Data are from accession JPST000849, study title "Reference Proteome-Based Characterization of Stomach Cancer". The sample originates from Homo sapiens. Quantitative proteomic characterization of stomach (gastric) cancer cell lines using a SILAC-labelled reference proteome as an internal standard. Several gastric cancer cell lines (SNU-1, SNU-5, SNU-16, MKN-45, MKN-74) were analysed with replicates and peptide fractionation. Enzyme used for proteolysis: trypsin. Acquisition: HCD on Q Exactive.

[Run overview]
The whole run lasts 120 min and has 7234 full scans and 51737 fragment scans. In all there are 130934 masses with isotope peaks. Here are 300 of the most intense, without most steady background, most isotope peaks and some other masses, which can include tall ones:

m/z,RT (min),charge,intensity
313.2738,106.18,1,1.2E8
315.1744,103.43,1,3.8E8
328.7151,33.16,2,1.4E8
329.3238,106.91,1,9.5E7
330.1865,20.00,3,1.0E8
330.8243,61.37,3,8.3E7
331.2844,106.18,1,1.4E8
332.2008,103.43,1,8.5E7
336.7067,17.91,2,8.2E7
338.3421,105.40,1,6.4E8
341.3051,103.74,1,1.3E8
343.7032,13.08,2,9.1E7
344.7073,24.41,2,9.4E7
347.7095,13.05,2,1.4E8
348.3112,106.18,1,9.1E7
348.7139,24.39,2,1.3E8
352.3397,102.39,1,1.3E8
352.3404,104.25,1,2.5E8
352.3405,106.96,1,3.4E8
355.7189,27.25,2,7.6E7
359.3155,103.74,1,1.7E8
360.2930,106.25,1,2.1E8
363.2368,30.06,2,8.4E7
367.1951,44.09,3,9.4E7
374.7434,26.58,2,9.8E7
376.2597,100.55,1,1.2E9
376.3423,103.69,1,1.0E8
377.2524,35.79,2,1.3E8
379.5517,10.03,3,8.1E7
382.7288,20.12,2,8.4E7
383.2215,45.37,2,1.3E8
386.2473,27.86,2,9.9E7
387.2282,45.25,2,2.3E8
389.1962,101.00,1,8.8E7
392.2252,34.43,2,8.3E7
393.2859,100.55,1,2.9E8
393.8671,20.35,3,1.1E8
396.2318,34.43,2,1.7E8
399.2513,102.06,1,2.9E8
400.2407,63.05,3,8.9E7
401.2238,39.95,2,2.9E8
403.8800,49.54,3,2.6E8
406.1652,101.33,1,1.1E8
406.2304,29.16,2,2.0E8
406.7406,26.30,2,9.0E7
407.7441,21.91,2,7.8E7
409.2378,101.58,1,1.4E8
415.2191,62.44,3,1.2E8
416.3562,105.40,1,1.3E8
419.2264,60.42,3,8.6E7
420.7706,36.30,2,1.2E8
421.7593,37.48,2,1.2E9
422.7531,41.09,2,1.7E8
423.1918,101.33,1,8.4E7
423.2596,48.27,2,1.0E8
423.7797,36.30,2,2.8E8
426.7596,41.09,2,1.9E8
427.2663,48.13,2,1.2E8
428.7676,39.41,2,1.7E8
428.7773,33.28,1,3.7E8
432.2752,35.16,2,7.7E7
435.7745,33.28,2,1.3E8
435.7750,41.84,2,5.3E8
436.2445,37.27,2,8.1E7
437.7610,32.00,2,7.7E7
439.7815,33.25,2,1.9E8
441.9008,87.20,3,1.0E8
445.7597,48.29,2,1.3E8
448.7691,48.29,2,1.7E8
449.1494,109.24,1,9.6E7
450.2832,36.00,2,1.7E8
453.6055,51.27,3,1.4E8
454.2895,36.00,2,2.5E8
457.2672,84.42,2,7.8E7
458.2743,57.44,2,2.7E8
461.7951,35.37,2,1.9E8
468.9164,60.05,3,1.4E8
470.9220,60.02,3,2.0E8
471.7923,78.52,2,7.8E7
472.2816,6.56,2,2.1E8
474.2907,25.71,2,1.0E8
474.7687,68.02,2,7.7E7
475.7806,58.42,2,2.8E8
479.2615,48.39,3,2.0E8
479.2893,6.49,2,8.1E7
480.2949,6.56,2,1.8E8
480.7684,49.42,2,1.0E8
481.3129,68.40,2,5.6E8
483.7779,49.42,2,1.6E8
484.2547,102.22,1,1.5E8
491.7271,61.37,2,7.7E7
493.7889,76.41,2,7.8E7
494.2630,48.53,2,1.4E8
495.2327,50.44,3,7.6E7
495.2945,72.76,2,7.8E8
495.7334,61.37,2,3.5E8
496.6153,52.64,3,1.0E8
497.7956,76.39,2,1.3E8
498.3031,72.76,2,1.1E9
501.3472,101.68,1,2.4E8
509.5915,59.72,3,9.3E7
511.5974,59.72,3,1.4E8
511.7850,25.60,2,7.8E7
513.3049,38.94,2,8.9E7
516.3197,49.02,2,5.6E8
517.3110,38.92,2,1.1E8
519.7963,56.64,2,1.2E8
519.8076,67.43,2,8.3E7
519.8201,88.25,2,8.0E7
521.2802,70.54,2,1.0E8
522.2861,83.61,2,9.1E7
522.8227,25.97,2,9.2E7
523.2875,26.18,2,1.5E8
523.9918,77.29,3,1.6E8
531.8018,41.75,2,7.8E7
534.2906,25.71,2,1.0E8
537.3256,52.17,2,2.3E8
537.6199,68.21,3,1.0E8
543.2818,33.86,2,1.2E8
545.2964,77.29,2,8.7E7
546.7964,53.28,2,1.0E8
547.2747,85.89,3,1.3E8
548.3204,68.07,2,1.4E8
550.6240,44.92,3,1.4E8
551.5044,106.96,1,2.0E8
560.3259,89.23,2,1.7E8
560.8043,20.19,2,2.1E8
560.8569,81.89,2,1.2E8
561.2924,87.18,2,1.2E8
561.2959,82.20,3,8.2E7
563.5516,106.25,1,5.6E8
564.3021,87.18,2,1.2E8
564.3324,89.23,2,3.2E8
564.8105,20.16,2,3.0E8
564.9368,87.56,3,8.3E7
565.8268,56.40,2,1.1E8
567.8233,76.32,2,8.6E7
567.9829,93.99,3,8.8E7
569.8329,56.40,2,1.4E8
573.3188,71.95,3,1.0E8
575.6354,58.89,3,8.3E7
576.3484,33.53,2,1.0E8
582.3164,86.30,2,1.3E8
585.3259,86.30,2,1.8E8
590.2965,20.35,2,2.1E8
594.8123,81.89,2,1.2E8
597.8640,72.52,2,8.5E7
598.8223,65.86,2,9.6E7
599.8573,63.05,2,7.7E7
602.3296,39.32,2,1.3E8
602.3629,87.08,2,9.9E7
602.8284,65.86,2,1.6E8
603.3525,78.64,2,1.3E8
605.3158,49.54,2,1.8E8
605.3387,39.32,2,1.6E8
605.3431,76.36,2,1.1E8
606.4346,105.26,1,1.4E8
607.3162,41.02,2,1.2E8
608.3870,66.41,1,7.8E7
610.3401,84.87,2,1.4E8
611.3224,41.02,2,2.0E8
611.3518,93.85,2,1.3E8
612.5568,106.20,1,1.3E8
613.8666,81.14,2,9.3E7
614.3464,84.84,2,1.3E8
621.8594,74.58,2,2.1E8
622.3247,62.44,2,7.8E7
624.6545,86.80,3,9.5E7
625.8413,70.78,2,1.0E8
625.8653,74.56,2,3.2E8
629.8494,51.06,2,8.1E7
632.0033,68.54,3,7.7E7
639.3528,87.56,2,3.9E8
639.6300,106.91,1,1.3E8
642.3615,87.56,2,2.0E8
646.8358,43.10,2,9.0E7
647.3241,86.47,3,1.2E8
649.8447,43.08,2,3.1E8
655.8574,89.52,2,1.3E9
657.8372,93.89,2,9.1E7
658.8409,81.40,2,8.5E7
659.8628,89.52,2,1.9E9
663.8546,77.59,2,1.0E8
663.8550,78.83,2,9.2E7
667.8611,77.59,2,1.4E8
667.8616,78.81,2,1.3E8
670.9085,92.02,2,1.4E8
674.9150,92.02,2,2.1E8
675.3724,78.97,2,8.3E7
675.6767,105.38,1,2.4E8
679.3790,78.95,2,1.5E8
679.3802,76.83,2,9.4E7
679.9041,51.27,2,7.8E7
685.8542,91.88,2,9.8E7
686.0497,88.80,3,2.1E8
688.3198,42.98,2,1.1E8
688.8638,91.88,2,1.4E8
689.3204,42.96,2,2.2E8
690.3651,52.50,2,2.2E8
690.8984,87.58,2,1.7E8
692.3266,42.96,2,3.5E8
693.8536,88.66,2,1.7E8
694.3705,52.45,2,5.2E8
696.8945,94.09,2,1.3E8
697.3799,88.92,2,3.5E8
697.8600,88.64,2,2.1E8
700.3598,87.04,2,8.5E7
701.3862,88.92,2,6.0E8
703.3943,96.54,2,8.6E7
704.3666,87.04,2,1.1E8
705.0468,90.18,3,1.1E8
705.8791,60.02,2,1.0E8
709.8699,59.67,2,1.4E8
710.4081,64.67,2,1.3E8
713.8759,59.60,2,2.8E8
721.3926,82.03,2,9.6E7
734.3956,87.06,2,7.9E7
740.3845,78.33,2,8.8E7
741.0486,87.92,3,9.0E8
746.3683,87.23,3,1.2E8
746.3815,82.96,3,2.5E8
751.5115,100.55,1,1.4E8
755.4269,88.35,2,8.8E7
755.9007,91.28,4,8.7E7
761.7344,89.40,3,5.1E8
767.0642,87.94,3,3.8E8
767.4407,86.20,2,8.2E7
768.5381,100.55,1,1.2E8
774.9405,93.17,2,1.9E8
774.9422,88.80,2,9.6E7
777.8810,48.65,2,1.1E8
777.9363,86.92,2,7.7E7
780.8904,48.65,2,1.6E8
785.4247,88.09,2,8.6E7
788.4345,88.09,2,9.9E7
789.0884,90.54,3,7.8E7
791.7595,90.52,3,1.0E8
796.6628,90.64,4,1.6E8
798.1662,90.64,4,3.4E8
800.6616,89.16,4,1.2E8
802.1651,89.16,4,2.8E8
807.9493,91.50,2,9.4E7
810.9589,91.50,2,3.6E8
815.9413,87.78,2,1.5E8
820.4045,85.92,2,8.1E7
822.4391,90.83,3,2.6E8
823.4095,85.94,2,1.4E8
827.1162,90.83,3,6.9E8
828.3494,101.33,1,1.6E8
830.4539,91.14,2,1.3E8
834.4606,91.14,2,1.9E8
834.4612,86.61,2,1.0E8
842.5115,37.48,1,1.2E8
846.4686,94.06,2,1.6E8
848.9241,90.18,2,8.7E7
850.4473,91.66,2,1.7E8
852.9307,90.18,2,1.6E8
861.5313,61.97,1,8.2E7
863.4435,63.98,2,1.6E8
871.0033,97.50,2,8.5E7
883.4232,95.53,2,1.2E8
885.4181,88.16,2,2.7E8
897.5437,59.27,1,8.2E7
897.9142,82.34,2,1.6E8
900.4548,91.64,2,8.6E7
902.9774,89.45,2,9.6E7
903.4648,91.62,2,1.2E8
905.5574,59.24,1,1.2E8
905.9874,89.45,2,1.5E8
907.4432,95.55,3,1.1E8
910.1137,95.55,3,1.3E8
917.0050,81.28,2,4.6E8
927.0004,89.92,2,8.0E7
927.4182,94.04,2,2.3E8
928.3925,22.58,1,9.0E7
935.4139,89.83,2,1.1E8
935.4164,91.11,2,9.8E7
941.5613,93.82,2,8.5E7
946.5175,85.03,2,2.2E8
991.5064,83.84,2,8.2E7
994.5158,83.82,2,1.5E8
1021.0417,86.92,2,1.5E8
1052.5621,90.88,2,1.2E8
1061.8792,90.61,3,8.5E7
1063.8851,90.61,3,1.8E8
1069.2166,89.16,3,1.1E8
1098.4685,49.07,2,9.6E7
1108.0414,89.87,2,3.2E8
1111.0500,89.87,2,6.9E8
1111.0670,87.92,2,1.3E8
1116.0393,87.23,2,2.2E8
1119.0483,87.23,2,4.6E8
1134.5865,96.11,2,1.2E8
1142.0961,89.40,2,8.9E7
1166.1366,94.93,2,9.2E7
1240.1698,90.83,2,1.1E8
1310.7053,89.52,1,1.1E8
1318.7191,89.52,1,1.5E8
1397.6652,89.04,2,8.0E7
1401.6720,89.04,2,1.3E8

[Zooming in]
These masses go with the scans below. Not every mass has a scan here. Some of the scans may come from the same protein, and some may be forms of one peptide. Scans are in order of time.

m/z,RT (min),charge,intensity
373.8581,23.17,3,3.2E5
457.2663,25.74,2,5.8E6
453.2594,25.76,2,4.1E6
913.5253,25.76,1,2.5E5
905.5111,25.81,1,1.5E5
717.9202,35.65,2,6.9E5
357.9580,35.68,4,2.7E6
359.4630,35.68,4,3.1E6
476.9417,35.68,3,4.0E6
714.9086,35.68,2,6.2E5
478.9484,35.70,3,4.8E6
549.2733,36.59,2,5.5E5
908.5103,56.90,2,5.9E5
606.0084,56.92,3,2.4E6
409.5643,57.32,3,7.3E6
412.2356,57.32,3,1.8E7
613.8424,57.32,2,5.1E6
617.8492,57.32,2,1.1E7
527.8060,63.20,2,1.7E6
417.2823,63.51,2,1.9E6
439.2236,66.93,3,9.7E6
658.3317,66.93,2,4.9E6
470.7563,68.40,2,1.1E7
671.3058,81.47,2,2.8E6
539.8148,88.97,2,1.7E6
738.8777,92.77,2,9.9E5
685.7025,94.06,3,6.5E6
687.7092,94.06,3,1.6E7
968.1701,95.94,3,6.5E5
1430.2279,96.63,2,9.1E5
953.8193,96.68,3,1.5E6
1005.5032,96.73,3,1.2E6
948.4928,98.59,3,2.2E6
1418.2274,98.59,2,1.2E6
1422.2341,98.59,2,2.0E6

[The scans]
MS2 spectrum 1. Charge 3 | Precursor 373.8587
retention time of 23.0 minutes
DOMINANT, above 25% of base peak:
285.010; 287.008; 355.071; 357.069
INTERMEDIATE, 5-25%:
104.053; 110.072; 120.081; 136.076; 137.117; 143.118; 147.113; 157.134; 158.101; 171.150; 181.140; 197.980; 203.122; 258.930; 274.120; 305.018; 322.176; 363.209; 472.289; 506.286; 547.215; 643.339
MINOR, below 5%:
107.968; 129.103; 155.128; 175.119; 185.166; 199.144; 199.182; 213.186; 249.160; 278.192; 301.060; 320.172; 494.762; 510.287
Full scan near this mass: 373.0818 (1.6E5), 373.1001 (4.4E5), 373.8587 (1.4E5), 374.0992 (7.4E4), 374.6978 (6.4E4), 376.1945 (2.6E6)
Fragment ions: y_1+ = 181.140 | y_2+ = 278.192 | y_4+ = 506.286 | y_5+ = 643.339 | y_5++ = 322.176 | y_8++ = 494.762 | a_2+ = 203.122 | immonium M = 104.053 | immonium H = 110.072
Candidate: MVVM[+15.9949]HPMPR[+6.0201] [60%]
Source protein: Multifunctional protein CAD (CAD, P27708), if the peptide is right

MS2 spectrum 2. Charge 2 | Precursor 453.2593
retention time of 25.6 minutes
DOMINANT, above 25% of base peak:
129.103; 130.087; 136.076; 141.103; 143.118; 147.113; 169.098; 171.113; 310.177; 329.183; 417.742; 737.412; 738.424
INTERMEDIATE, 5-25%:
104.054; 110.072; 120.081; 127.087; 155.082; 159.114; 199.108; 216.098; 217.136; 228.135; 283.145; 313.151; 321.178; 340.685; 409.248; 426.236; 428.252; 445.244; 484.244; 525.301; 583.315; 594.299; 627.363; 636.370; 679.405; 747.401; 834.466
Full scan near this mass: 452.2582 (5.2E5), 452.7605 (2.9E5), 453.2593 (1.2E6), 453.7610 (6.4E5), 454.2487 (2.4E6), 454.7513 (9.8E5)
Fragment ions: y_1+ = 147.113 | y_2+ = 310.177 | y_3+ = 409.248 | y_5+ = 636.370 | y_6+ = 737.412 | y_7+ = 834.466 | y_7++ = 417.742 | b_2+ = 169.098 | y_1-H2O+ = 129.103 | y_1-NH3+ = 130.087 | a_2+ = 141.103 | internal-PT-CO = 171.113 | internal-PT = 199.108 | internal-TN = 216.098 | internal-NI = 228.135 | internal-PTN = 313.151 | internal-TNI = 329.183 | internal-PTNI = 426.236 | internal-TNIV = 428.252 | internal-PTNIV = 525.301 | immonium Y = 136.076
Candidate: APTNIVYK [99%]
Source protein: Replication protein A 32 kDa subunit (RPA2, P15927)

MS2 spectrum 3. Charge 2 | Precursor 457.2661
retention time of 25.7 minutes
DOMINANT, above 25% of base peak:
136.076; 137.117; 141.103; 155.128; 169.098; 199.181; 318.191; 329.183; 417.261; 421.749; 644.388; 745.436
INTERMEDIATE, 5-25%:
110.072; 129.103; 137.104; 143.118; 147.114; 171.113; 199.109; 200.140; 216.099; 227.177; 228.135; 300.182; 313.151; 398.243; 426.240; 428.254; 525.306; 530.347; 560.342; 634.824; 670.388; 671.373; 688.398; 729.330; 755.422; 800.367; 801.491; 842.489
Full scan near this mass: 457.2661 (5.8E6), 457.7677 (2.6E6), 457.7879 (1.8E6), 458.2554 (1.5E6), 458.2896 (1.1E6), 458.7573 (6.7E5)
Compared with scan 2, this peptide measures about 8.01 Da heavier. Recurring here: scan 2's b_2+. Moved by the same mass: scan 2's y_1+ to 155.128, y_2+ to 318.191, y_3+ to 417.261, y_5+ to 644.388, y_6+ to 745.436.
Fragment ions: y_1+ = 155.128 | y_2+ = 318.191 | y_3+ = 417.261 | y_4+ = 530.347 | y_5+ = 644.388 | y_6+ = 745.436 | y_7+ = 842.489 | y_7++ = 421.749 | b_2+ = 169.098 | y_1-H2O+ = 137.117 | y_2-H2O+ = 300.182 | a_2+ = 141.103 | internal-PT-CO = 171.113 | internal-PT = 199.109 | internal-NI-CO = 200.140 | internal-TN = 216.099 | internal-NI = 228.135 | internal-PTN = 313.151 | internal-TNI = 329.183 | internal-TNIV = 428.254 | internal-PTNIV = 525.306 | immonium Y = 136.076
Candidate: APTNIVYK[+8.0142] [99%]
Source protein: Replication protein A 32 kDa subunit (RPA2, P15927)

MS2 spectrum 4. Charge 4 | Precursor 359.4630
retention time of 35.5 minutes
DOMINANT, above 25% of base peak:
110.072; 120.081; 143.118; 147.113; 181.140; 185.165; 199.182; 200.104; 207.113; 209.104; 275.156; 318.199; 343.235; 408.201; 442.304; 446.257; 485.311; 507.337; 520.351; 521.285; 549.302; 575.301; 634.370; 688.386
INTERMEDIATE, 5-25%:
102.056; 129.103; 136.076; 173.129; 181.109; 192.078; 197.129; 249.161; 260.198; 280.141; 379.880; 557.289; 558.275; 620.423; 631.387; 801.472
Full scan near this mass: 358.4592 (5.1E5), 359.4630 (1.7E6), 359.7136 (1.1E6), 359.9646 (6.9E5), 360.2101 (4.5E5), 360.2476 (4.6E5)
Fragment ions: y_1+ = 181.140 | y_2+ = 318.199 | y_3+ = 446.257 | y_4+ = 575.301 | y_5+ = 688.386 | y_6+ = 801.472 | y_9+++ = 379.880 | b_6+ = 634.370 | y_4-H2O+ = 557.289 | y_4-NH3+ = 558.275 | a_2+ = 199.182 | internal-AHA = 280.141 | internal-AHAQ = 408.201 | immonium E = 102.056 | immonium H = 110.072
Candidate: IIAHAQLLEQHR[+6.0201] [99%]
Source protein: Multifunctional protein CAD (CAD, P27708)

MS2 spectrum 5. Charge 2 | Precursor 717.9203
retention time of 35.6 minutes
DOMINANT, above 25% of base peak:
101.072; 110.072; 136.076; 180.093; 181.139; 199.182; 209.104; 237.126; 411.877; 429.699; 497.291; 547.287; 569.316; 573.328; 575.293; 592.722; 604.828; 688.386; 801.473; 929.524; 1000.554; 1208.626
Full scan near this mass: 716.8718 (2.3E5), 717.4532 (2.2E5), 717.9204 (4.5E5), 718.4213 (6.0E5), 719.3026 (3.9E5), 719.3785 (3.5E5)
The same neutral mass as scan 4, at another charge and at about the same time. Shared peaks include scan 4's y_1+, y_4+, y_5+ and y_6+.
Fragment ions: y_1+ = 181.139 | y_4+ = 575.293 | y_5+ = 688.386 | y_6+ = 801.473 | y_7+ = 929.524 | y_8+ = 1000.554 | y_9++ = 569.316 | y_10++ = 604.828 | a_2+ = 199.182 | internal-AH = 209.104 | immonium Q = 101.072 | immonium H = 110.072
Candidate: IIAHAQLLEQHR[+6.0201] [99%]
Source protein: Multifunctional protein CAD (CAD, P27708)

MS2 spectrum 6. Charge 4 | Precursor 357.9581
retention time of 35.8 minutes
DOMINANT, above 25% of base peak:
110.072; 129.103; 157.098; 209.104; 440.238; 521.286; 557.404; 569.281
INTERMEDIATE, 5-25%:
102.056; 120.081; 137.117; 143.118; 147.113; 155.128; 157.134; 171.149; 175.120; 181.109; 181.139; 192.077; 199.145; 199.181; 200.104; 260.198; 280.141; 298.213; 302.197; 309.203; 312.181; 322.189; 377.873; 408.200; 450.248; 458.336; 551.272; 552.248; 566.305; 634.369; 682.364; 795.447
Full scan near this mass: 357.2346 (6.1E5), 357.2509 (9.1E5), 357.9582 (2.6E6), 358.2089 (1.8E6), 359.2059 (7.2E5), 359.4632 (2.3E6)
Compared with scan 4, the neutral mass is about 6.02 Da lighter. Shared peaks include scan 4's b_6+. Moved by the same mass: scan 4's y_1+ to 175.120, y_2+ to 312.181, y_3+ to 440.238, y_4+ to 569.281, y_5+ to 682.364.
Fragment ions: y_1+ = 175.120 | y_2+ = 312.181 | y_3+ = 440.238 | y_4+ = 569.281 | y_5+ = 682.364 | y_6+ = 795.447 | y_9++ = 566.305 | y_9+++ = 377.873 | b_3+ = 298.213 | b_6+ = 634.369 | y_4-H2O+ = 551.272 | y_4-NH3+ = 552.248 | a_2+ = 199.181 | internal-AHA = 280.141 | internal-IAH = 322.189 | internal-AHAQ = 408.200 | internal-HAQL = 450.248 | immonium E = 102.056 | immonium H = 110.072
Candidate: IIAHAQLLEQHR [99%]
Source protein: Multifunctional protein CAD (CAD, P27708)

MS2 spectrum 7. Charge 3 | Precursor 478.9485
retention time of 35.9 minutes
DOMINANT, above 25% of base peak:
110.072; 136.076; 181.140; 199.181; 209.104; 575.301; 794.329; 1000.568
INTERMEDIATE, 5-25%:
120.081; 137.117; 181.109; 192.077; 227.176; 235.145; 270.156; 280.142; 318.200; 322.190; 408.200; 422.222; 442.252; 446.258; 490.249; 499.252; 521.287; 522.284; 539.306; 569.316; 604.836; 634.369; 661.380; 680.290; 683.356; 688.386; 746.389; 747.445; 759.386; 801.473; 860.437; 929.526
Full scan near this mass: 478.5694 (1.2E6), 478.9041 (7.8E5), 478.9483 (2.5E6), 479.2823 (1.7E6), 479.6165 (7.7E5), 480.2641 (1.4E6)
Same neutral mass as scan 4, in a different charge state and at about the same time. The peaks in common include scan 4's b_6+, y_1+, y_2+, y_3+, y_4+, y_5+ and y_6+.
Fragment ions: y_1+ = 181.140 | y_2+ = 318.200 | y_3+ = 446.258 | y_4+ = 575.301 | y_5+ = 688.386 | y_6+ = 801.473 | y_7+ = 929.526 | y_8+ = 1000.568 | y_9++ = 569.316 | y_10++ = 604.836 | y_11++ = 661.380 | b_2+ = 227.176 | b_6+ = 634.369 | a_2+ = 199.181 | internal-AH-CO = 181.109 | internal-AH = 209.104 | internal-AHA = 280.142 | internal-IAH = 322.190 | internal-AHAQ = 408.200 | immonium H = 110.072
Candidate: IIAHAQLLEQHR[+6.0201] [99%]
Source protein: Multifunctional protein CAD (CAD, P27708)

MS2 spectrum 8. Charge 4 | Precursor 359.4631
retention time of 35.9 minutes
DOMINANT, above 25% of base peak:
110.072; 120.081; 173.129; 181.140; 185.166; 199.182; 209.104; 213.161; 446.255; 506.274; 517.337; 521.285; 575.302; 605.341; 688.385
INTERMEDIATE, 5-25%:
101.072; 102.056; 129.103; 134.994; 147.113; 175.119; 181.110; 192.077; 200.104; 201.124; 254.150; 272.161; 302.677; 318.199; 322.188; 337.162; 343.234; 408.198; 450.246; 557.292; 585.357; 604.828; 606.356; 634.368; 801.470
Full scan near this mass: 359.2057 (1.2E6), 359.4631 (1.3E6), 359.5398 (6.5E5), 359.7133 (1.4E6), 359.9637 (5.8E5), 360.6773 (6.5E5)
The same neutral mass as scan 7, in a different charge state and at about the same time. Shared peaks include that scan's b_6+, y_1+, y_2+, y_3+, y_4+, y_5+ and y_6+.
Fragment ions: y_1+ = 181.140 | y_2+ = 318.199 | y_3+ = 446.255 | y_4+ = 575.302 | y_5+ = 688.385 | y_6+ = 801.470 | b_6+ = 634.368 | y_4-H2O+ = 557.292 | a_2+ = 199.182 | internal-IAH = 322.188 | internal-HAQ = 337.162 | internal-AHAQ = 408.198 | internal-HAQL = 450.246 | immonium Q = 101.072 | immonium E = 102.056 | immonium H = 110.072
Candidate: IIAHAQLLEQHR[+6.0201] [99%]
Source protein: Multifunctional protein CAD (CAD, P27708)

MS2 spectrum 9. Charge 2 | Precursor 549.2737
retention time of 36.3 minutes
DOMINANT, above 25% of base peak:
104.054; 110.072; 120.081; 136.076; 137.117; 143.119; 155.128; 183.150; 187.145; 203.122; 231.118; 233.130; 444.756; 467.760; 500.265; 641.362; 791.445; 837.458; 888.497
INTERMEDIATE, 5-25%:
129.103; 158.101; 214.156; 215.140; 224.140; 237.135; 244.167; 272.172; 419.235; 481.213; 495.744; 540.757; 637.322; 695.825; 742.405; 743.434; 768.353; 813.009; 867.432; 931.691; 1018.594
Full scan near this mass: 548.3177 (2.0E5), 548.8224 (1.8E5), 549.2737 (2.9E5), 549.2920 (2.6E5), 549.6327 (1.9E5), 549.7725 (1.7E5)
Fragment ions: y_2+ = 272.172 | y_4+ = 500.265 | y_5+ = 637.322 | y_6+ = 768.353 | y_7+ = 867.432 | b_2+ = 231.118 | a_2+ = 203.122 | parent-NH3++ = 540.757 | immonium M = 104.054 | immonium H = 110.072
Candidate: MVVMHPMPR [98%]
Source protein: Multifunctional protein CAD (CAD, P27708)

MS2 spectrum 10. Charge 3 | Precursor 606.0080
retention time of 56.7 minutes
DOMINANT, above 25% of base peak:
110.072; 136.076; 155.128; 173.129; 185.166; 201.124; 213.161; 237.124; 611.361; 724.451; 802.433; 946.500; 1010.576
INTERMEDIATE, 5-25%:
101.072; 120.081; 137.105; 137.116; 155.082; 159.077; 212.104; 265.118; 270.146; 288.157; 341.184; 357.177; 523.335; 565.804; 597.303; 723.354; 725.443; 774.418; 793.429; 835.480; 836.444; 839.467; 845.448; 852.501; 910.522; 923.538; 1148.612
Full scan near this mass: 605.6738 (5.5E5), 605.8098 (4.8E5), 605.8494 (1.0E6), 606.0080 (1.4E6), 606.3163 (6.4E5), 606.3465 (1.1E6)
Fragment ions: y_1+ = 155.128 | y_5+ = 523.335 | y_9+ = 839.467 | y_12+ = 1148.612 | y_16++ = 802.433 | b_2+ = 213.161 | y_1-H2O+ = 137.116 | y_12-H2O++ = 565.804 | y_16-H2O++ = 793.429 | a_2+ = 185.166 | internal-TAP = 270.146 | internal-LDQ = 357.177 | immonium Q = 101.072 | immonium H = 110.072
Candidate: LVLDQVHTASGTAPGTLK[+8.0142] [90%]
Source protein: Protocadherin Fat 1 (FAT1, Q14517)

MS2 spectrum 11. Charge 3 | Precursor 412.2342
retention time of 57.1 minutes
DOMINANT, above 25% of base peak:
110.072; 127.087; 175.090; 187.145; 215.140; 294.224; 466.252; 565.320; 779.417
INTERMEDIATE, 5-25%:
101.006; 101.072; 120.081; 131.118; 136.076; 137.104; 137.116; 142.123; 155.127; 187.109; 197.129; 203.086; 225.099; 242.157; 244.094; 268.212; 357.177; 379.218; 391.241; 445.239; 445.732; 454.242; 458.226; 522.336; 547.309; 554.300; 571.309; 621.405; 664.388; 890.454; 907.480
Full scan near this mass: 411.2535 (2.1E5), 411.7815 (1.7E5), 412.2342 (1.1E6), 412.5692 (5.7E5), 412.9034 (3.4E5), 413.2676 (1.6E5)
Fragment ions: y_1+ = 155.127 | y_2+ = 242.157 | y_3+ = 379.218 | y_4+ = 466.252 | y_5+ = 565.320 | y_6+ = 664.388 | y_7+ = 779.417 | y_8+ = 907.480 | y_8++ = 454.242 | b_2+ = 215.140 | b_5+ = 571.309 | y_1-H2O+ = 137.116 | y_5-H2O+ = 547.309 | y_8-NH3+ = 890.454 | y_8-H2O++ = 445.239 | y_8-NH3++ = 445.732 | b_2-H2O+ = 197.129 | a_2+ = 187.145 | internal-VS = 187.109 | internal-SH = 225.099 | internal-QD = 244.094 | internal-LQD = 357.177 | internal-TLQD = 458.226 | immonium Q = 101.072 | immonium H = 110.072
Candidate: ITLQDVVSHSK[+8.0142] [99%]
Source protein: Ras GTPase-activating-like protein IQGAP1 (IQGAP1, P46940)

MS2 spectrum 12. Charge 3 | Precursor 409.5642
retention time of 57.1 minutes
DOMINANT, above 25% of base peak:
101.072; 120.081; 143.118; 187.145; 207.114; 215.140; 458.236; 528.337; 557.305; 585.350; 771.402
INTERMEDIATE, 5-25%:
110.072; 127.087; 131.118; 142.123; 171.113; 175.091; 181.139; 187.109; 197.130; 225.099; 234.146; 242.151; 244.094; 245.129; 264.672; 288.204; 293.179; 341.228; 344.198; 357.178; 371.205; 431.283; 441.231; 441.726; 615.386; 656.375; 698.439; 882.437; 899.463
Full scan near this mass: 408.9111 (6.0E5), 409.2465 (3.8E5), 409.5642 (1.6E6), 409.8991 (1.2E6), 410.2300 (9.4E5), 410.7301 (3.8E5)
Against scan 11, this peptide measures about 8.01 Da lighter. Shared peaks include scan 11's b_2+. Moved by the same mass: that scan's y_2+ to 234.146, y_3+ to 371.205, y_4+ to 458.236, y_5+ to 557.305, y_6+ to 656.375.
Fragment ions: y_2+ = 234.146 | y_3+ = 371.205 | y_4+ = 458.236 | y_5+ = 557.305 | y_6+ = 656.375 | y_7+ = 771.402 | y_8+ = 899.463 | b_2+ = 215.140 | y_8-NH3+ = 882.437 | y_8-H2O++ = 441.231 | y_8-NH3++ = 441.726 | b_2-H2O+ = 197.130 | a_2+ = 187.145 | internal-VS = 187.109 | internal-SH = 225.099 | internal-LQ = 242.151 | internal-QD = 244.094 | internal-LQD = 357.178 | immonium Q = 101.072 | immonium H = 110.072
Candidate: ITLQDVVSHSK [99%]
Source protein: Ras GTPase-activating-like protein IQGAP1 (IQGAP1, P46940)

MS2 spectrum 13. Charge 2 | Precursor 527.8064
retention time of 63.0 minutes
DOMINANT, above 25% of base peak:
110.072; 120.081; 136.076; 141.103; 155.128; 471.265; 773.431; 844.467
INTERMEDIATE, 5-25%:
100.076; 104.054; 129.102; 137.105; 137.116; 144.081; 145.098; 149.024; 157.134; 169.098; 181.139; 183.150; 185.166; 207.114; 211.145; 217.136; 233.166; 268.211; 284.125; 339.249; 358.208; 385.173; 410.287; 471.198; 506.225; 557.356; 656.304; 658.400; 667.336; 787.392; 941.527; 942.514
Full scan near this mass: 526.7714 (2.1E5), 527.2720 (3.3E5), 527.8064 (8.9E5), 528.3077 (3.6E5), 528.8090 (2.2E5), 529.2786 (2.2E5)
Fragment ions: y_1+ = 155.128 | y_2+ = 268.211 | y_3+ = 339.249 | y_4+ = 410.287 | y_5+ = 557.356 | y_6+ = 658.400 | y_7+ = 773.431 | y_8+ = 844.467 | y_9+ = 941.527 | y_9++ = 471.265 | b_2+ = 211.145 | y_1-H2O+ = 137.116 | a_2+ = 183.150 | internal-PA-CO = 141.103 | internal-PA = 169.098 | internal-PAD = 284.125 | internal-PADT = 385.173 | immonium F = 120.081
Candidate: IPADTFAALK[+8.0142] [99%]
Source protein: Ras GTPase-activating-like protein IQGAP1 (IQGAP1, P46940)

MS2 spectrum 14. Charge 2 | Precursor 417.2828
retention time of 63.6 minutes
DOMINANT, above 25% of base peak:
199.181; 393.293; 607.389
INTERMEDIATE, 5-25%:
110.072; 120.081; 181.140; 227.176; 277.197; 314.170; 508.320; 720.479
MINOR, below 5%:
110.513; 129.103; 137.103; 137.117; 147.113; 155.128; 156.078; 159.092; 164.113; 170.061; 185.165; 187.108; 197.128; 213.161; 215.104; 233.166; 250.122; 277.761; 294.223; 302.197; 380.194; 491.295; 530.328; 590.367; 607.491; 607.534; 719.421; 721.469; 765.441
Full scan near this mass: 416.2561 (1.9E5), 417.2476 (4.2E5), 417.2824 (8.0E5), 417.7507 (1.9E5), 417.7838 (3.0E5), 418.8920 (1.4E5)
Fragment ions: y_1+ = 181.140 | y_2+ = 294.223 | y_3+ = 393.293 | y_4+ = 508.320 | y_5+ = 607.389 | y_6+ = 720.479 | b_2+ = 227.176 | y_1-NH3+ = 164.113 | y_2-NH3+ = 277.197 | y_4-NH3+ = 491.295 | y_5-NH3+ = 590.367 | a_2+ = 199.181 | internal-IV-CO = 185.165 | internal-VD-CO = 187.108 | internal-IV = 213.161 | internal-VD = 215.104 | internal-VDV = 314.170
Candidate: LIVDVIR[+6.0201] [99%]
Source protein: Ras GTPase-activating-like protein IQGAP1 (IQGAP1, P46940)

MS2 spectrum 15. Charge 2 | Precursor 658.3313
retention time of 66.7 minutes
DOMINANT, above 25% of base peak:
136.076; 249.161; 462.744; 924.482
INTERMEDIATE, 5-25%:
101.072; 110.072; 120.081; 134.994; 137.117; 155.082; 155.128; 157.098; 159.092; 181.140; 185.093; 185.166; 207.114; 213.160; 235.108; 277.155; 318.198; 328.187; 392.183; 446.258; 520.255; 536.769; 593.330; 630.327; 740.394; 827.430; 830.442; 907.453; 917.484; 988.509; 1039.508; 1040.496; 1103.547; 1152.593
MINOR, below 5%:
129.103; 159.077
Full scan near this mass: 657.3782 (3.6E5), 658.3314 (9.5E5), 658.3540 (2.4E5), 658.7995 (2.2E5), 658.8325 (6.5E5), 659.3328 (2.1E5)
Fragment ions: y_1+ = 181.140 | y_2+ = 318.198 | y_3+ = 446.258 | y_4+ = 593.330 | y_5+ = 740.394 | y_6+ = 827.430 | y_7+ = 924.482 | y_7++ = 462.744 | y_8+ = 1039.508 | y_8++ = 520.255 | y_9+ = 1152.593 | b_2+ = 277.155 | b_3+ = 392.183 | y_7-NH3+ = 907.453 | a_2+ = 249.161 | internal-PS-CO = 157.098 | internal-PS = 185.093 | internal-SF-CO = 207.114 | internal-SF = 235.108 | immonium Q = 101.072 | immonium H = 110.072 | immonium F = 120.081 | immonium Y = 136.076
Candidate: YLDPSFFQHR[+6.0201] [99%]
Source protein: Transmembrane 9 superfamily member 3 (TM9SF3, Q9HD45)

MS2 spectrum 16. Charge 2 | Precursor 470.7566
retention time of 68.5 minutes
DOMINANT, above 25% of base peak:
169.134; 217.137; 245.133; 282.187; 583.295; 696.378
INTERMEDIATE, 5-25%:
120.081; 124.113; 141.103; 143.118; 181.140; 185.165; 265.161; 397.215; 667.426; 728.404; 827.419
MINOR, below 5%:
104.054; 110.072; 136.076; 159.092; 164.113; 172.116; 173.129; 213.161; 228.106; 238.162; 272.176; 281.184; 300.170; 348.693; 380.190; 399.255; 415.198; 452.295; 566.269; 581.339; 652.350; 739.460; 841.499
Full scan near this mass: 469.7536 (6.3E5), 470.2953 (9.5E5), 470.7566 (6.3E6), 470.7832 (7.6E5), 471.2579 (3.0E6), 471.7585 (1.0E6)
Fragment ions: y_1+ = 181.140 | y_2+ = 282.187 | y_3+ = 397.215 | y_4+ = 583.295 | y_5+ = 696.378 | y_5++ = 348.693 | y_6+ = 827.419 | b_2+ = 245.133 | y_1-NH3+ = 164.113 | y_2-NH3+ = 265.161 | y_3-NH3+ = 380.190 | y_4-NH3+ = 566.269 | a_2+ = 217.137 | internal-IW-CO = 272.176 | internal-IW = 300.170 | internal-IWD = 415.198 | immonium M = 104.054 | immonium W = 159.092
Candidate: LMIWDTR[+6.0201] [99%]
Source protein: Histone-binding protein RBBP4 (RBBP4, Q09028) (or a close relative)

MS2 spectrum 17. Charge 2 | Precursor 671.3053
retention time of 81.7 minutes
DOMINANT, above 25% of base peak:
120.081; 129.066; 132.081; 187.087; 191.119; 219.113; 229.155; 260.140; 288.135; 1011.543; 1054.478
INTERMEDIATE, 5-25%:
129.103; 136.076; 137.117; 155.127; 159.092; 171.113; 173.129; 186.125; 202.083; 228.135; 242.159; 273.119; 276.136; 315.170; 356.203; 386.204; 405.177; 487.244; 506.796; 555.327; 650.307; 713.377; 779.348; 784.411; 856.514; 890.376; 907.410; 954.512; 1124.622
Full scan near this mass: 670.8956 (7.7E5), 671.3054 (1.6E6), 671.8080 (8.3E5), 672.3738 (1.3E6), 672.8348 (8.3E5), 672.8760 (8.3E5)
Fragment ions: y_1+ = 155.127 | y_2+ = 242.159 | y_3+ = 356.203 | y_4+ = 487.244 | y_5+ = 650.307 | y_6+ = 779.348 | y_7+ = 907.410 | y_8+ = 1054.478 | b_2+ = 288.135 | y_1-H2O+ = 137.117 | y_7-NH3+ = 890.376 | a_2+ = 260.140 | internal-NS = 202.083 | internal-FQ = 276.136 | internal-FQE = 405.177 | immonium F = 120.081 | immonium Y = 136.076 | immonium W = 159.092
Candidate: TWFQEYMNSK[+8.0142] [99%]
Source protein: Nuclear pore complex protein Nup93 (NUP93, Q8N1F7)

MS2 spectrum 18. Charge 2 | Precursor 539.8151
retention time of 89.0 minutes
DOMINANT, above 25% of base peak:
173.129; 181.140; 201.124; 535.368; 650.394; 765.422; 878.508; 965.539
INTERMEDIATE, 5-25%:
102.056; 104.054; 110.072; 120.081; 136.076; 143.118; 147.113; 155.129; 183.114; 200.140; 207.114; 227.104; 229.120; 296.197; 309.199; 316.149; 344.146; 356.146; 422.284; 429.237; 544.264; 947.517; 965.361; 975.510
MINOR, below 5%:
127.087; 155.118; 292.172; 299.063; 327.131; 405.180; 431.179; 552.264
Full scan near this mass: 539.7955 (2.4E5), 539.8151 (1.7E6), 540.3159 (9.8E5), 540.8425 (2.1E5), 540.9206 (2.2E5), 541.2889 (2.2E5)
Fragment ions: y_1+ = 181.140 | y_2+ = 309.199 | y_3+ = 422.284 | y_4+ = 535.368 | y_5+ = 650.394 | y_6+ = 765.422 | y_7+ = 878.508 | y_8+ = 965.539 | b_2+ = 201.124 | b_4+ = 429.237 | b_5+ = 544.264 | y_2-NH3+ = 292.172 | b_2-H2O+ = 183.114 | b_3-H2O+ = 296.197 | a_2+ = 173.129 | internal-LD = 229.120 | internal-SLD = 316.149 | internal-LDD = 344.146 | internal-SLDD = 431.179
Candidate: LSLDDLLQR[+6.0201] [99%]
Source protein: Multifunctional protein CAD (CAD, P27708)

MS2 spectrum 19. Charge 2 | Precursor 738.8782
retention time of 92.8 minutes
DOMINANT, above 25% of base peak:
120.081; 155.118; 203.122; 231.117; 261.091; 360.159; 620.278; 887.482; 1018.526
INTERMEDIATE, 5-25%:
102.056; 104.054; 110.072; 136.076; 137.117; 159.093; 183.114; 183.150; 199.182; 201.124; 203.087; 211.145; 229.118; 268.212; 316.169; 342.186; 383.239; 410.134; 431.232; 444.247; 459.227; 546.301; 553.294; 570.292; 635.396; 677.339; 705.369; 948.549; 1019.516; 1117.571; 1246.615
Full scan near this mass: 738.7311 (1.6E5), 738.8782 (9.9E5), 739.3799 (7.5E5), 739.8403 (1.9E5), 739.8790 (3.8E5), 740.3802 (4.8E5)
Fragment ions: y_2+ = 268.212 | y_3+ = 383.239 | y_4+ = 546.301 | y_5+ = 677.339 | y_7+ = 887.482 | y_7++ = 444.247 | y_8+ = 1018.526 | y_10+ = 1246.615 | b_2+ = 231.117 | b_3+ = 360.159 | b_4+ = 459.227 | y_1-H2O+ = 137.117 | a_2+ = 203.122 | a_4+ = 431.232 | internal-PL-CO = 183.150 | internal-EV-CO = 201.124 | internal-PL = 211.145 | internal-EV = 229.118 | internal-ME = 261.091 | internal-MPL = 342.186 | internal-PLMYD = 620.278 | immonium E = 102.056 | immonium M = 104.054 | immonium Y = 136.076
Candidate: VMEVMPLMYDLK[+8.0142] [99%]
Source protein: Pyruvate dehydrogenase phosphatase regulatory subunit, mitochondrial (PDPR, Q8NCN5)

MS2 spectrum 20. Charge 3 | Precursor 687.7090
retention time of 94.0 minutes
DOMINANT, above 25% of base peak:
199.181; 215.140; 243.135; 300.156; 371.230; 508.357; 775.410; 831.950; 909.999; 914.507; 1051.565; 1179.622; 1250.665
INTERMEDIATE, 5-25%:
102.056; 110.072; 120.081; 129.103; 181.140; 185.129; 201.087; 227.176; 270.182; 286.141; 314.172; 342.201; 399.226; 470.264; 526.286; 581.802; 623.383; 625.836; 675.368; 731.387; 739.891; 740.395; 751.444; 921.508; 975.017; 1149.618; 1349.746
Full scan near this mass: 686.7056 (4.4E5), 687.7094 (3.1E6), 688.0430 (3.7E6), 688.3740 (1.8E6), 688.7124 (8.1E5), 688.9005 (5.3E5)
Fragment ions: y_1+ = 181.140 | y_4+ = 508.357 | y_5+ = 623.383 | y_6+ = 751.444 | y_7+ = 914.507 | y_8+ = 1051.565 | y_8++ = 526.286 | y_9+ = 1179.622 | y_10+ = 1250.665 | y_10++ = 625.836 | y_11++ = 675.368 | y_12++ = 739.891 | y_13++ = 775.410 | y_14++ = 831.950 | y_16++ = 909.999 | b_2+ = 243.135 | b_3+ = 300.156 | b_4+ = 399.226 | y_9-NH3++ = 581.802 | a_2+ = 215.140 | a_4+ = 371.230 | internal-LA = 185.129 | internal-LI-CO = 199.181 | internal-AE = 201.087 | internal-LI = 227.176 | internal-GVL = 270.182 | internal-EGV = 286.141 | internal-LAE = 314.172 | immonium E = 102.056 | immonium H = 110.072 | y_12++ iso1 = 740.395
Candidate: LEGVLAEVAQHYQDTLIR[+6.0201] [99%]
Source protein: Ras GTPase-activating-like protein IQGAP1 (IQGAP1, P46940)

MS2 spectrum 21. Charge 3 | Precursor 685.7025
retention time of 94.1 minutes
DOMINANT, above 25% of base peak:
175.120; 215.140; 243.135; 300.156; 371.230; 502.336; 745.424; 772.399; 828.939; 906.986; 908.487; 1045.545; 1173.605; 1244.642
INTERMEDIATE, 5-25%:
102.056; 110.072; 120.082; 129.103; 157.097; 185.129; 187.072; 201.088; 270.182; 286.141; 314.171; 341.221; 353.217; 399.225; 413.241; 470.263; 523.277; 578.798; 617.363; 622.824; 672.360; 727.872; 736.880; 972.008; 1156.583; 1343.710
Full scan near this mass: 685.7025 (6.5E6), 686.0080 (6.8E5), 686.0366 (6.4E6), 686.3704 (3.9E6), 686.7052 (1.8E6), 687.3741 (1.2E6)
Relative to scan 20, the neutral mass is about 6.02 Da lighter. Recurring here: scan 20's b_2+, b_3+ and b_4+. Moved by the same mass: that scan's y_1+ to 175.120, y_4+ to 502.336, y_5+ to 617.363, y_6+ to 745.424, y_7+ to 908.487.
Fragment ions: y_1+ = 175.120 | y_4+ = 502.336 | y_5+ = 617.363 | y_6+ = 745.424 | y_7+ = 908.487 | y_8+ = 1045.545 | y_8++ = 523.277 | y_9+ = 1173.605 | y_10+ = 1244.642 | y_10++ = 622.824 | y_11+ = 1343.710 | y_11++ = 672.360 | y_12++ = 736.880 | y_13++ = 772.399 | y_14++ = 828.939 | y_16++ = 906.986 | b_2+ = 243.135 | b_3+ = 300.156 | b_4+ = 399.225 | y_9-NH3+ = 1156.583 | y_9-NH3++ = 578.798 | y_12-H2O++ = 727.872 | a_2+ = 215.140 | a_4+ = 371.230 | internal-GV-CO = 129.103 | internal-GV = 157.097 | internal-LA = 185.129 | internal-EG = 187.072 | internal-AE = 201.088 | internal-GVL = 270.182 | internal-EGV = 286.141 | internal-LAE = 314.171 | internal-GVLA = 341.221 | internal-VLAE = 413.241 | immonium E = 102.056 | immonium H = 110.072
Candidate: LEGVLAEVAQHYQDTLIR [99%]
Source protein: Ras GTPase-activating-like protein IQGAP1 (IQGAP1, P46940)

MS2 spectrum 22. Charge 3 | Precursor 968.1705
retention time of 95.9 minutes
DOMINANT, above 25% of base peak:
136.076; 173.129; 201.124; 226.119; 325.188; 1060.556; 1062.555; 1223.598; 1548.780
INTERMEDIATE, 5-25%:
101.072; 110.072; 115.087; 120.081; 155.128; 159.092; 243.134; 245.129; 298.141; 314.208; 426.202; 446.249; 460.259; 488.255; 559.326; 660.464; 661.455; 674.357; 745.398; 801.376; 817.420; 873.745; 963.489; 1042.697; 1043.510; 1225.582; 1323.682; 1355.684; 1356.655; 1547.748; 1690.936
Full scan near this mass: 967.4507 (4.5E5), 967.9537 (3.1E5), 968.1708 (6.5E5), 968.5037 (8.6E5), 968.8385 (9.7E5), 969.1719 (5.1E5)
Fragment ions: y_1+ = 155.128 | y_3+ = 446.249 | y_4+ = 559.326 | y_5+ = 674.357 | y_6+ = 745.398 | y_8+ = 963.489 | y_9+ = 1060.556 | y_10+ = 1223.598 | b_2+ = 201.124 | b_3+ = 314.208 | b_7+ = 817.420 | b_9+ = 1043.510 | b_12+ = 1355.684 | b_11-NH3+ = 1225.582 | a_2+ = 173.129 | internal-PQ = 226.119 | internal-LE = 243.134 | internal-PF = 245.129 | internal-PEA = 298.141 | internal-PQV = 325.188 | internal-PEAQ = 426.202 | immonium Q = 101.072 | immonium F = 120.081 | immonium Y = 136.076
Candidate: TVLELM[+15.9949]NPEAQLPQVYPFAADLYQK[+8.0142] [99%]
Source protein: Ras GTPase-activating-like protein IQGAP1 (IQGAP1, P46940)

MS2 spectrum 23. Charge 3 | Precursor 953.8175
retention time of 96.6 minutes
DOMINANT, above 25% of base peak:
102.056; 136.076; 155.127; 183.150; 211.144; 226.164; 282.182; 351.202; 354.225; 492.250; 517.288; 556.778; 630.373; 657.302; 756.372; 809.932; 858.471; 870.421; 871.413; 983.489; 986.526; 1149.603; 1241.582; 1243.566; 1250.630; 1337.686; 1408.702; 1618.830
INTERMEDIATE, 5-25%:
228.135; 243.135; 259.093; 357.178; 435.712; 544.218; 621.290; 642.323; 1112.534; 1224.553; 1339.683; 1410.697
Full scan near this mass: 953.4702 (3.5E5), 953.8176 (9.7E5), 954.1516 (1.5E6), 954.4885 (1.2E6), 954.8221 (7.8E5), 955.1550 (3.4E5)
Fragment ions: y_1+ = 155.127 | y_2+ = 226.164 | y_3+ = 354.225 | y_4+ = 517.288 | y_5+ = 630.373 | y_7+ = 858.471 | y_8+ = 986.526 | y_9+ = 1149.603 | y_10+ = 1250.630 | y_11+ = 1337.686 | y_12+ = 1408.702 | y_14+ = 1618.830 | y_14++ = 809.932 | b_5+ = 544.218 | b_6+ = 657.302 | b_7+ = 756.372 | b_8+ = 870.421 | b_9+ = 983.489 | b_10+ = 1112.534 | b_11+ = 1241.582 | b_11-NH3+ = 1224.553 | internal-PL-CO = 183.150 | internal-PL = 211.144 | internal-NL = 228.135 | internal-LE = 243.135 | internal-EE = 259.093 | internal-PLA = 282.182 | internal-NLE = 357.178 | internal-PNAM[+15.9949]LV = 642.323 | immonium E = 102.056 | immonium Y = 136.076
Candidate: NPNAM[+15.9949]LVNLEEPLASTYQDILYQAK[+8.0142] [95%]
Source protein: Ras GTPase-activating-like protein IQGAP1 (IQGAP1, P46940)

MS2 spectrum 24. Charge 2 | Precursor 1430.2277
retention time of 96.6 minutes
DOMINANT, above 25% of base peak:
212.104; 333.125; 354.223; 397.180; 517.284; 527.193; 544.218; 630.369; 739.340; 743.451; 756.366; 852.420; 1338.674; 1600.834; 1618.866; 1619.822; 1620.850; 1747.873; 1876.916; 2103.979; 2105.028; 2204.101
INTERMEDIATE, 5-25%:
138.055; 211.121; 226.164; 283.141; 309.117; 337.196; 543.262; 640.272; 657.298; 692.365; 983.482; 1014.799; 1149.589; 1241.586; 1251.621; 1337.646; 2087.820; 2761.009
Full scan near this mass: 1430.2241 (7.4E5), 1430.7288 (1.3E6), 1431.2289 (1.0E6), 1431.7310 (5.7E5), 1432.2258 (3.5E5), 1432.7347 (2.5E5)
The same neutral mass as scan 23, in a different charge state and at about the same time. Recurring here: that scan's b_7+, b_9+, b_11+, y_2+, y_3+, y_4+, y_5+ and y_9+.
Fragment ions: y_2+ = 226.164 | y_3+ = 354.223 | y_4+ = 517.284 | y_5+ = 630.369 | y_6+ = 743.451 | y_9+ = 1149.589 | y_14+ = 1618.866 | y_15+ = 1747.873 | y_16+ = 1876.916 | b_2+ = 212.104 | b_4+ = 397.180 | b_5+ = 544.218 | b_6+ = 657.298 | b_7+ = 756.366 | b_9+ = 983.482 | b_11+ = 1241.586 | y_3-NH3+ = 337.196 | y_14-H2O+ = 1600.834 | b_3-NH3+ = 309.117 | b_5-NH3+ = 527.193 | b_6-NH3+ = 640.272 | b_7-CH4SO+ = 692.365 | b_7-NH3+ = 739.340 | b_8-H2O+ = 852.420 | internal-PNA = 283.141
Candidate: NPNAM[+15.9949]LVNLEEPLASTYQDILYQAK[+8.0142] [99%]
Source protein: Ras GTPase-activating-like protein IQGAP1 (IQGAP1, P46940)

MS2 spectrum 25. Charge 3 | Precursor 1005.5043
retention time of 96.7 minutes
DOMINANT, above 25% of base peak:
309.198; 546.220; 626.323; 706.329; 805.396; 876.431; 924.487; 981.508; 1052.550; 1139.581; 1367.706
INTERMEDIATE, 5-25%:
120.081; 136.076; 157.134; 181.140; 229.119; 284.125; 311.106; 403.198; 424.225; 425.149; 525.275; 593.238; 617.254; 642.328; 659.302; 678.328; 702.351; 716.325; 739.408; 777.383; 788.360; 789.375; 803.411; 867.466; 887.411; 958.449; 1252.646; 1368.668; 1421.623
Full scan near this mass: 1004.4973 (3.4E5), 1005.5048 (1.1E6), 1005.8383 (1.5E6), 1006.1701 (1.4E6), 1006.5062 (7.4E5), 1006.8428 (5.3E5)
Fragment ions: y_1+ = 181.140 | y_2+ = 309.198 | y_3+ = 424.225 | y_4+ = 525.275 | y_5+ = 626.323 | y_6+ = 739.408 | y_7+ = 867.466 | y_8+ = 924.487 | y_9+ = 981.508 | y_10+ = 1052.550 | y_11+ = 1139.581 | y_12+ = 1252.646 | y_13+ = 1367.706 | b_2+ = 311.106 | b_3+ = 425.149 | b_5+ = 593.238 | b_6+ = 706.329 | b_7+ = 805.396 | b_8+ = 876.431 | b_13+ = 1421.623 | b_6-CH4SO+ = 642.328 | b_7-NH3+ = 788.360 | a_6+ = 678.328 | internal-DI = 229.119 | internal-APD = 284.125 | internal-PDAFD = 546.220 | internal-PDAFDI = 659.302 | immonium F = 120.081 | immonium Y = 136.076
Candidate: YM[+15.9949]NPAIVAPDAFDIIDLSAGGQLTTDQR[+6.0201] [99%]
Source protein: Ras GTPase-activating-like protein IQGAP1 (IQGAP1, P46940)

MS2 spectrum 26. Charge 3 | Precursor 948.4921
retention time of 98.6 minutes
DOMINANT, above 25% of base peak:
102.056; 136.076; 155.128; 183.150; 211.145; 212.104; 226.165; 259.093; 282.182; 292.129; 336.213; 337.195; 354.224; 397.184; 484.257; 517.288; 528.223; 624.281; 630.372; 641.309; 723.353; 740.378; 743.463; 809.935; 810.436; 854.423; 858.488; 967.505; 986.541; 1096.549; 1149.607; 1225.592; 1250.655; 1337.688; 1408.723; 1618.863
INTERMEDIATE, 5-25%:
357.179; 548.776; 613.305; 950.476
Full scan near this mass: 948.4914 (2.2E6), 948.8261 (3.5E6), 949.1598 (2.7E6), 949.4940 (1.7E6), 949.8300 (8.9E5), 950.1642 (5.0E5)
Against scan 23, the neutral mass is about 15.98 Da lighter. The peaks in common include scan 23's y_7+, y_8+, y_9+, y_10+, y_11+, y_12+, y_14+ and y_14++. Shifted by that mass: that scan's b_9+ to 967.505, b_10+ to 1096.549, b_11+ to 1225.592.
Fragment ions: y_1+ = 155.128 | y_2+ = 226.165 | y_3+ = 354.224 | y_4+ = 517.288 | y_5+ = 630.372 | y_6+ = 743.463 | y_7+ = 858.488 | y_8+ = 986.541 | y_9+ = 1149.607 | y_10+ = 1250.655 | y_11+ = 1337.688 | y_12+ = 1408.723 | y_14+ = 1618.863 | y_14++ = 809.935 | b_2+ = 212.104 | b_4+ = 397.184 | b_5+ = 528.223 | b_6+ = 641.309 | b_7+ = 740.378 | b_8+ = 854.423 | b_9+ = 967.505 | b_10+ = 1096.549 | b_11+ = 1225.592 | y_3-H2O+ = 336.213 | y_3-NH3+ = 337.195 | b_6-NH3+ = 624.281 | b_7-NH3+ = 723.353 | b_9-NH3+ = 950.476 | internal-PL-CO = 183.150 | internal-PL = 211.145 | internal-EE = 259.093 | internal-PLA = 282.182 | internal-YQ = 292.129 | internal-NLE = 357.179 | immonium E = 102.056 | immonium Y = 136.076 | y_14++ iso1 = 810.436
Candidate: NPNAMLVNLEEPLASTYQDILYQAK[+8.0142] [90%]
Source protein: Ras GTPase-activating-like protein IQGAP1 (IQGAP1, P46940)

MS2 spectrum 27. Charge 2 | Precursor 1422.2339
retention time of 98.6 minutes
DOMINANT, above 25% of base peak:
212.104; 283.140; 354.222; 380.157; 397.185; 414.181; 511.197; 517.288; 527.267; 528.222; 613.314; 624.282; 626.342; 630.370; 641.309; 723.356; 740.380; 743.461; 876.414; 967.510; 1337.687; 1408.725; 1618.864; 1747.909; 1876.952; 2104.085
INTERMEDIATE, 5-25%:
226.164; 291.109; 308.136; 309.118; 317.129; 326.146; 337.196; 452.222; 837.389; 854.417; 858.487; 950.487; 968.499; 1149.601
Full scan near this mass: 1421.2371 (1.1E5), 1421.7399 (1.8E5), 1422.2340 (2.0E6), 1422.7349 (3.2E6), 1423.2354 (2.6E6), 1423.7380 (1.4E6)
The same neutral mass as scan 26, at another charge and at about the same time. Recurring here: that scan's y_4+, y_5+, y_6+, y_7+, y_9+, y_11+, y_12+ and y_14+.
Fragment ions: y_2+ = 226.164 | y_3+ = 354.222 | y_4+ = 517.288 | y_5+ = 630.370 | y_6+ = 743.461 | y_7+ = 858.487 | y_9+ = 1149.601 | y_11+ = 1337.687 | y_12+ = 1408.725 | y_14+ = 1618.864 | y_15+ = 1747.909 | y_16+ = 1876.952 | y_18+ = 2104.085 | b_2+ = 212.104 | b_3+ = 326.146 | b_4+ = 397.185 | b_5+ = 528.222 | b_6+ = 641.309 | b_7+ = 740.380 | b_8+ = 854.417 | b_9+ = 967.510 | y_3-NH3+ = 337.196 | b_3-H2O+ = 308.136 | b_3-NH3+ = 309.118 | b_4-NH3+ = 380.157 | b_5-NH3+ = 511.197 | b_6-NH3+ = 624.282 | b_7-NH3+ = 723.356 | b_8-NH3+ = 837.389 | b_9-NH3+ = 950.487 | a_6+ = 613.314 | internal-PNA = 283.140 | internal-NAM = 317.129 | internal-PNAM = 414.181 | internal-PNAML = 527.267
Candidate: NPNAMLVNLEEPLASTYQDILYQAK[+8.0142] [99%]
Source protein: Ras GTPase-activating-like protein IQGAP1 (IQGAP1, P46940)

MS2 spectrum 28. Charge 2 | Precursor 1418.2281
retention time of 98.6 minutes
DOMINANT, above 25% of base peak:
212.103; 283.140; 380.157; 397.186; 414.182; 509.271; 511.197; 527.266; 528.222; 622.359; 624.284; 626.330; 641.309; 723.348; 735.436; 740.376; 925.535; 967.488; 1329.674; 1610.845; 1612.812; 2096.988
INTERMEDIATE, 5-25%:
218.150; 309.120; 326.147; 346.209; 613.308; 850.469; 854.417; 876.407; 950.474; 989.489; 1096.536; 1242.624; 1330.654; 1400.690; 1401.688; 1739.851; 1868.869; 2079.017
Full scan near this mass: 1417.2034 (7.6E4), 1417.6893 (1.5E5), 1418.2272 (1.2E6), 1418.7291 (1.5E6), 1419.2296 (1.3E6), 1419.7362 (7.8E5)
Against scan 27, this peptide measures about 8.01 Da lighter. Recurring here: scan 27's b_2+, b_3+, b_4+, b_5+, b_6+, b_7+ and b_8+. Moved by the same mass: that scan's y_2+ to 218.150, y_3+ to 346.209, y_4+ to 509.271, y_5+ to 622.359, y_6+ to 735.436.
Fragment ions: y_2+ = 218.150 | y_3+ = 346.209 | y_4+ = 509.271 | y_5+ = 622.359 | y_6+ = 735.436 | y_7+ = 850.469 | y_10+ = 1242.624 | y_11+ = 1329.674 | y_12+ = 1400.690 | y_14+ = 1610.845 | y_15+ = 1739.851 | b_2+ = 212.103 | b_3+ = 326.147 | b_4+ = 397.186 | b_5+ = 528.222 | b_6+ = 641.309 | b_7+ = 740.376 | b_8+ = 854.417 | b_9+ = 967.488 | b_10+ = 1096.536 | y_18-NH3+ = 2079.017 | b_3-NH3+ = 309.120 | b_4-NH3+ = 380.157 | b_5-NH3+ = 511.197 | b_6-NH3+ = 624.284 | b_7-NH3+ = 723.348 | b_9-NH3+ = 950.474 | a_6+ = 613.308 | internal-PNA = 283.140 | internal-PNAM = 414.182 | internal-PNAML = 527.266 | internal-PNAMLV = 626.330 | y_12+ iso1 = 1401.688
Candidate: NPNAMLVNLEEPLASTYQDILYQAK [90%]
Source protein: Ras GTPase-activating-like protein IQGAP1 (IQGAP1, P46940)

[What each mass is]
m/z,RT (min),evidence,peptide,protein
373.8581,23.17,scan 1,MVVM[+15.9949]HPMPR[+6.0201] (uncertain),"CAD, if the peptide is right"
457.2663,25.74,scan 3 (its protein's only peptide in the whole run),APTNIVYK[+8.0142],RPA2 (rests on one peptide)
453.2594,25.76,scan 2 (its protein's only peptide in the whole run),APTNIVYK,RPA2 (rests on one peptide)
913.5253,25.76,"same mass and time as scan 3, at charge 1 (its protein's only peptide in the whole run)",APTNIVYK[+8.0142],RPA2 (rests on one peptide)
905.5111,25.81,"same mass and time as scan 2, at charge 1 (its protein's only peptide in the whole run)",APTNIVYK,RPA2 (rests on one peptide)
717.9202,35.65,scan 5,IIAHAQLLEQHR[+6.0201],CAD
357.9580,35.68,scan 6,IIAHAQLLEQHR,CAD
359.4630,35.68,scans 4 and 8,IIAHAQLLEQHR[+6.0201],CAD
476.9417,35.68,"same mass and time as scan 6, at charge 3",IIAHAQLLEQHR,CAD
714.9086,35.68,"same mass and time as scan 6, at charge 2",IIAHAQLLEQHR,CAD
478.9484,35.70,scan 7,IIAHAQLLEQHR[+6.0201],CAD
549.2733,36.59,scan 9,MVVMHPMPR,CAD
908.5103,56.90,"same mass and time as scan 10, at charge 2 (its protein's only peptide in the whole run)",LVLDQVHTASGTAPGTLK[+8.0142],FAT1 (rests on one peptide)
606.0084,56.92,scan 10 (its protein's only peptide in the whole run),LVLDQVHTASGTAPGTLK[+8.0142],FAT1 (rests on one peptide)
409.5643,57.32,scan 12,ITLQDVVSHSK,IQGAP1
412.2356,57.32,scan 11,ITLQDVVSHSK[+8.0142],IQGAP1
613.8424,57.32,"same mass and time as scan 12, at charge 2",ITLQDVVSHSK,IQGAP1
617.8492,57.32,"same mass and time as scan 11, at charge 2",ITLQDVVSHSK[+8.0142],IQGAP1
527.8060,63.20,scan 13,IPADTFAALK[+8.0142],IQGAP1
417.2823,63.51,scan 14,LIVDVIR[+6.0201],IQGAP1
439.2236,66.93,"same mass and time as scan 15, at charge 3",YLDPSFFQHR[+6.0201],TM9SF3
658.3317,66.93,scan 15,YLDPSFFQHR[+6.0201],TM9SF3
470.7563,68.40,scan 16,LMIWDTR[+6.0201],RBBP4 (or a close relative)
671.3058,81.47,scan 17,TWFQEYMNSK[+8.0142],NUP93
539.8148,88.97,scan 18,LSLDDLLQR[+6.0201],CAD
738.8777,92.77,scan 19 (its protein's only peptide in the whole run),VMEVMPLMYDLK[+8.0142],PDPR (rests on one peptide)
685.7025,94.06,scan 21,LEGVLAEVAQHYQDTLIR,IQGAP1
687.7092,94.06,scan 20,LEGVLAEVAQHYQDTLIR[+6.0201],IQGAP1
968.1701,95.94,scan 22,TVLELM[+15.9949]NPEAQLPQVYPFAADLYQK[+8.0142],IQGAP1
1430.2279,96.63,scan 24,NPNAM[+15.9949]LVNLEEPLASTYQDILYQAK[+8.0142],IQGAP1
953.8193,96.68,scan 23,NPNAM[+15.9949]LVNLEEPLASTYQDILYQAK[+8.0142],IQGAP1
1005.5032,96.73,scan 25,YM[+15.9949]NPAIVAPDAFDIIDLSAGGQLTTDQR[+6.0201],IQGAP1
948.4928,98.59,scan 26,NPNAMLVNLEEPLASTYQDILYQAK[+8.0142],IQGAP1
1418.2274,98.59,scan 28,NPNAMLVNLEEPLASTYQDILYQAK,IQGAP1
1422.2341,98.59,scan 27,NPNAMLVNLEEPLASTYQDILYQAK[+8.0142],IQGAP1

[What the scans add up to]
- Scans 4, 5, 6, 7, 8, 9 and 18: 3 peptides of Multifunctional protein CAD (CAD, P27708). These scans cover residues 843-854, 1723-1731 and 2179-2187 of its 2225 residues. Scan 1 may belong here too.
- Scans 11, 12, 13, 14, 20, 21, 22, 23, 24, 25, 26, 27 and 28: 7 peptides of Ras GTPase-activating-like protein IQGAP1 (IQGAP1, P46940). These scans cover residues 232-266, 407-431, 568-585, 925-935, 1195-1222 and 1391-1397 of its 1657 residues.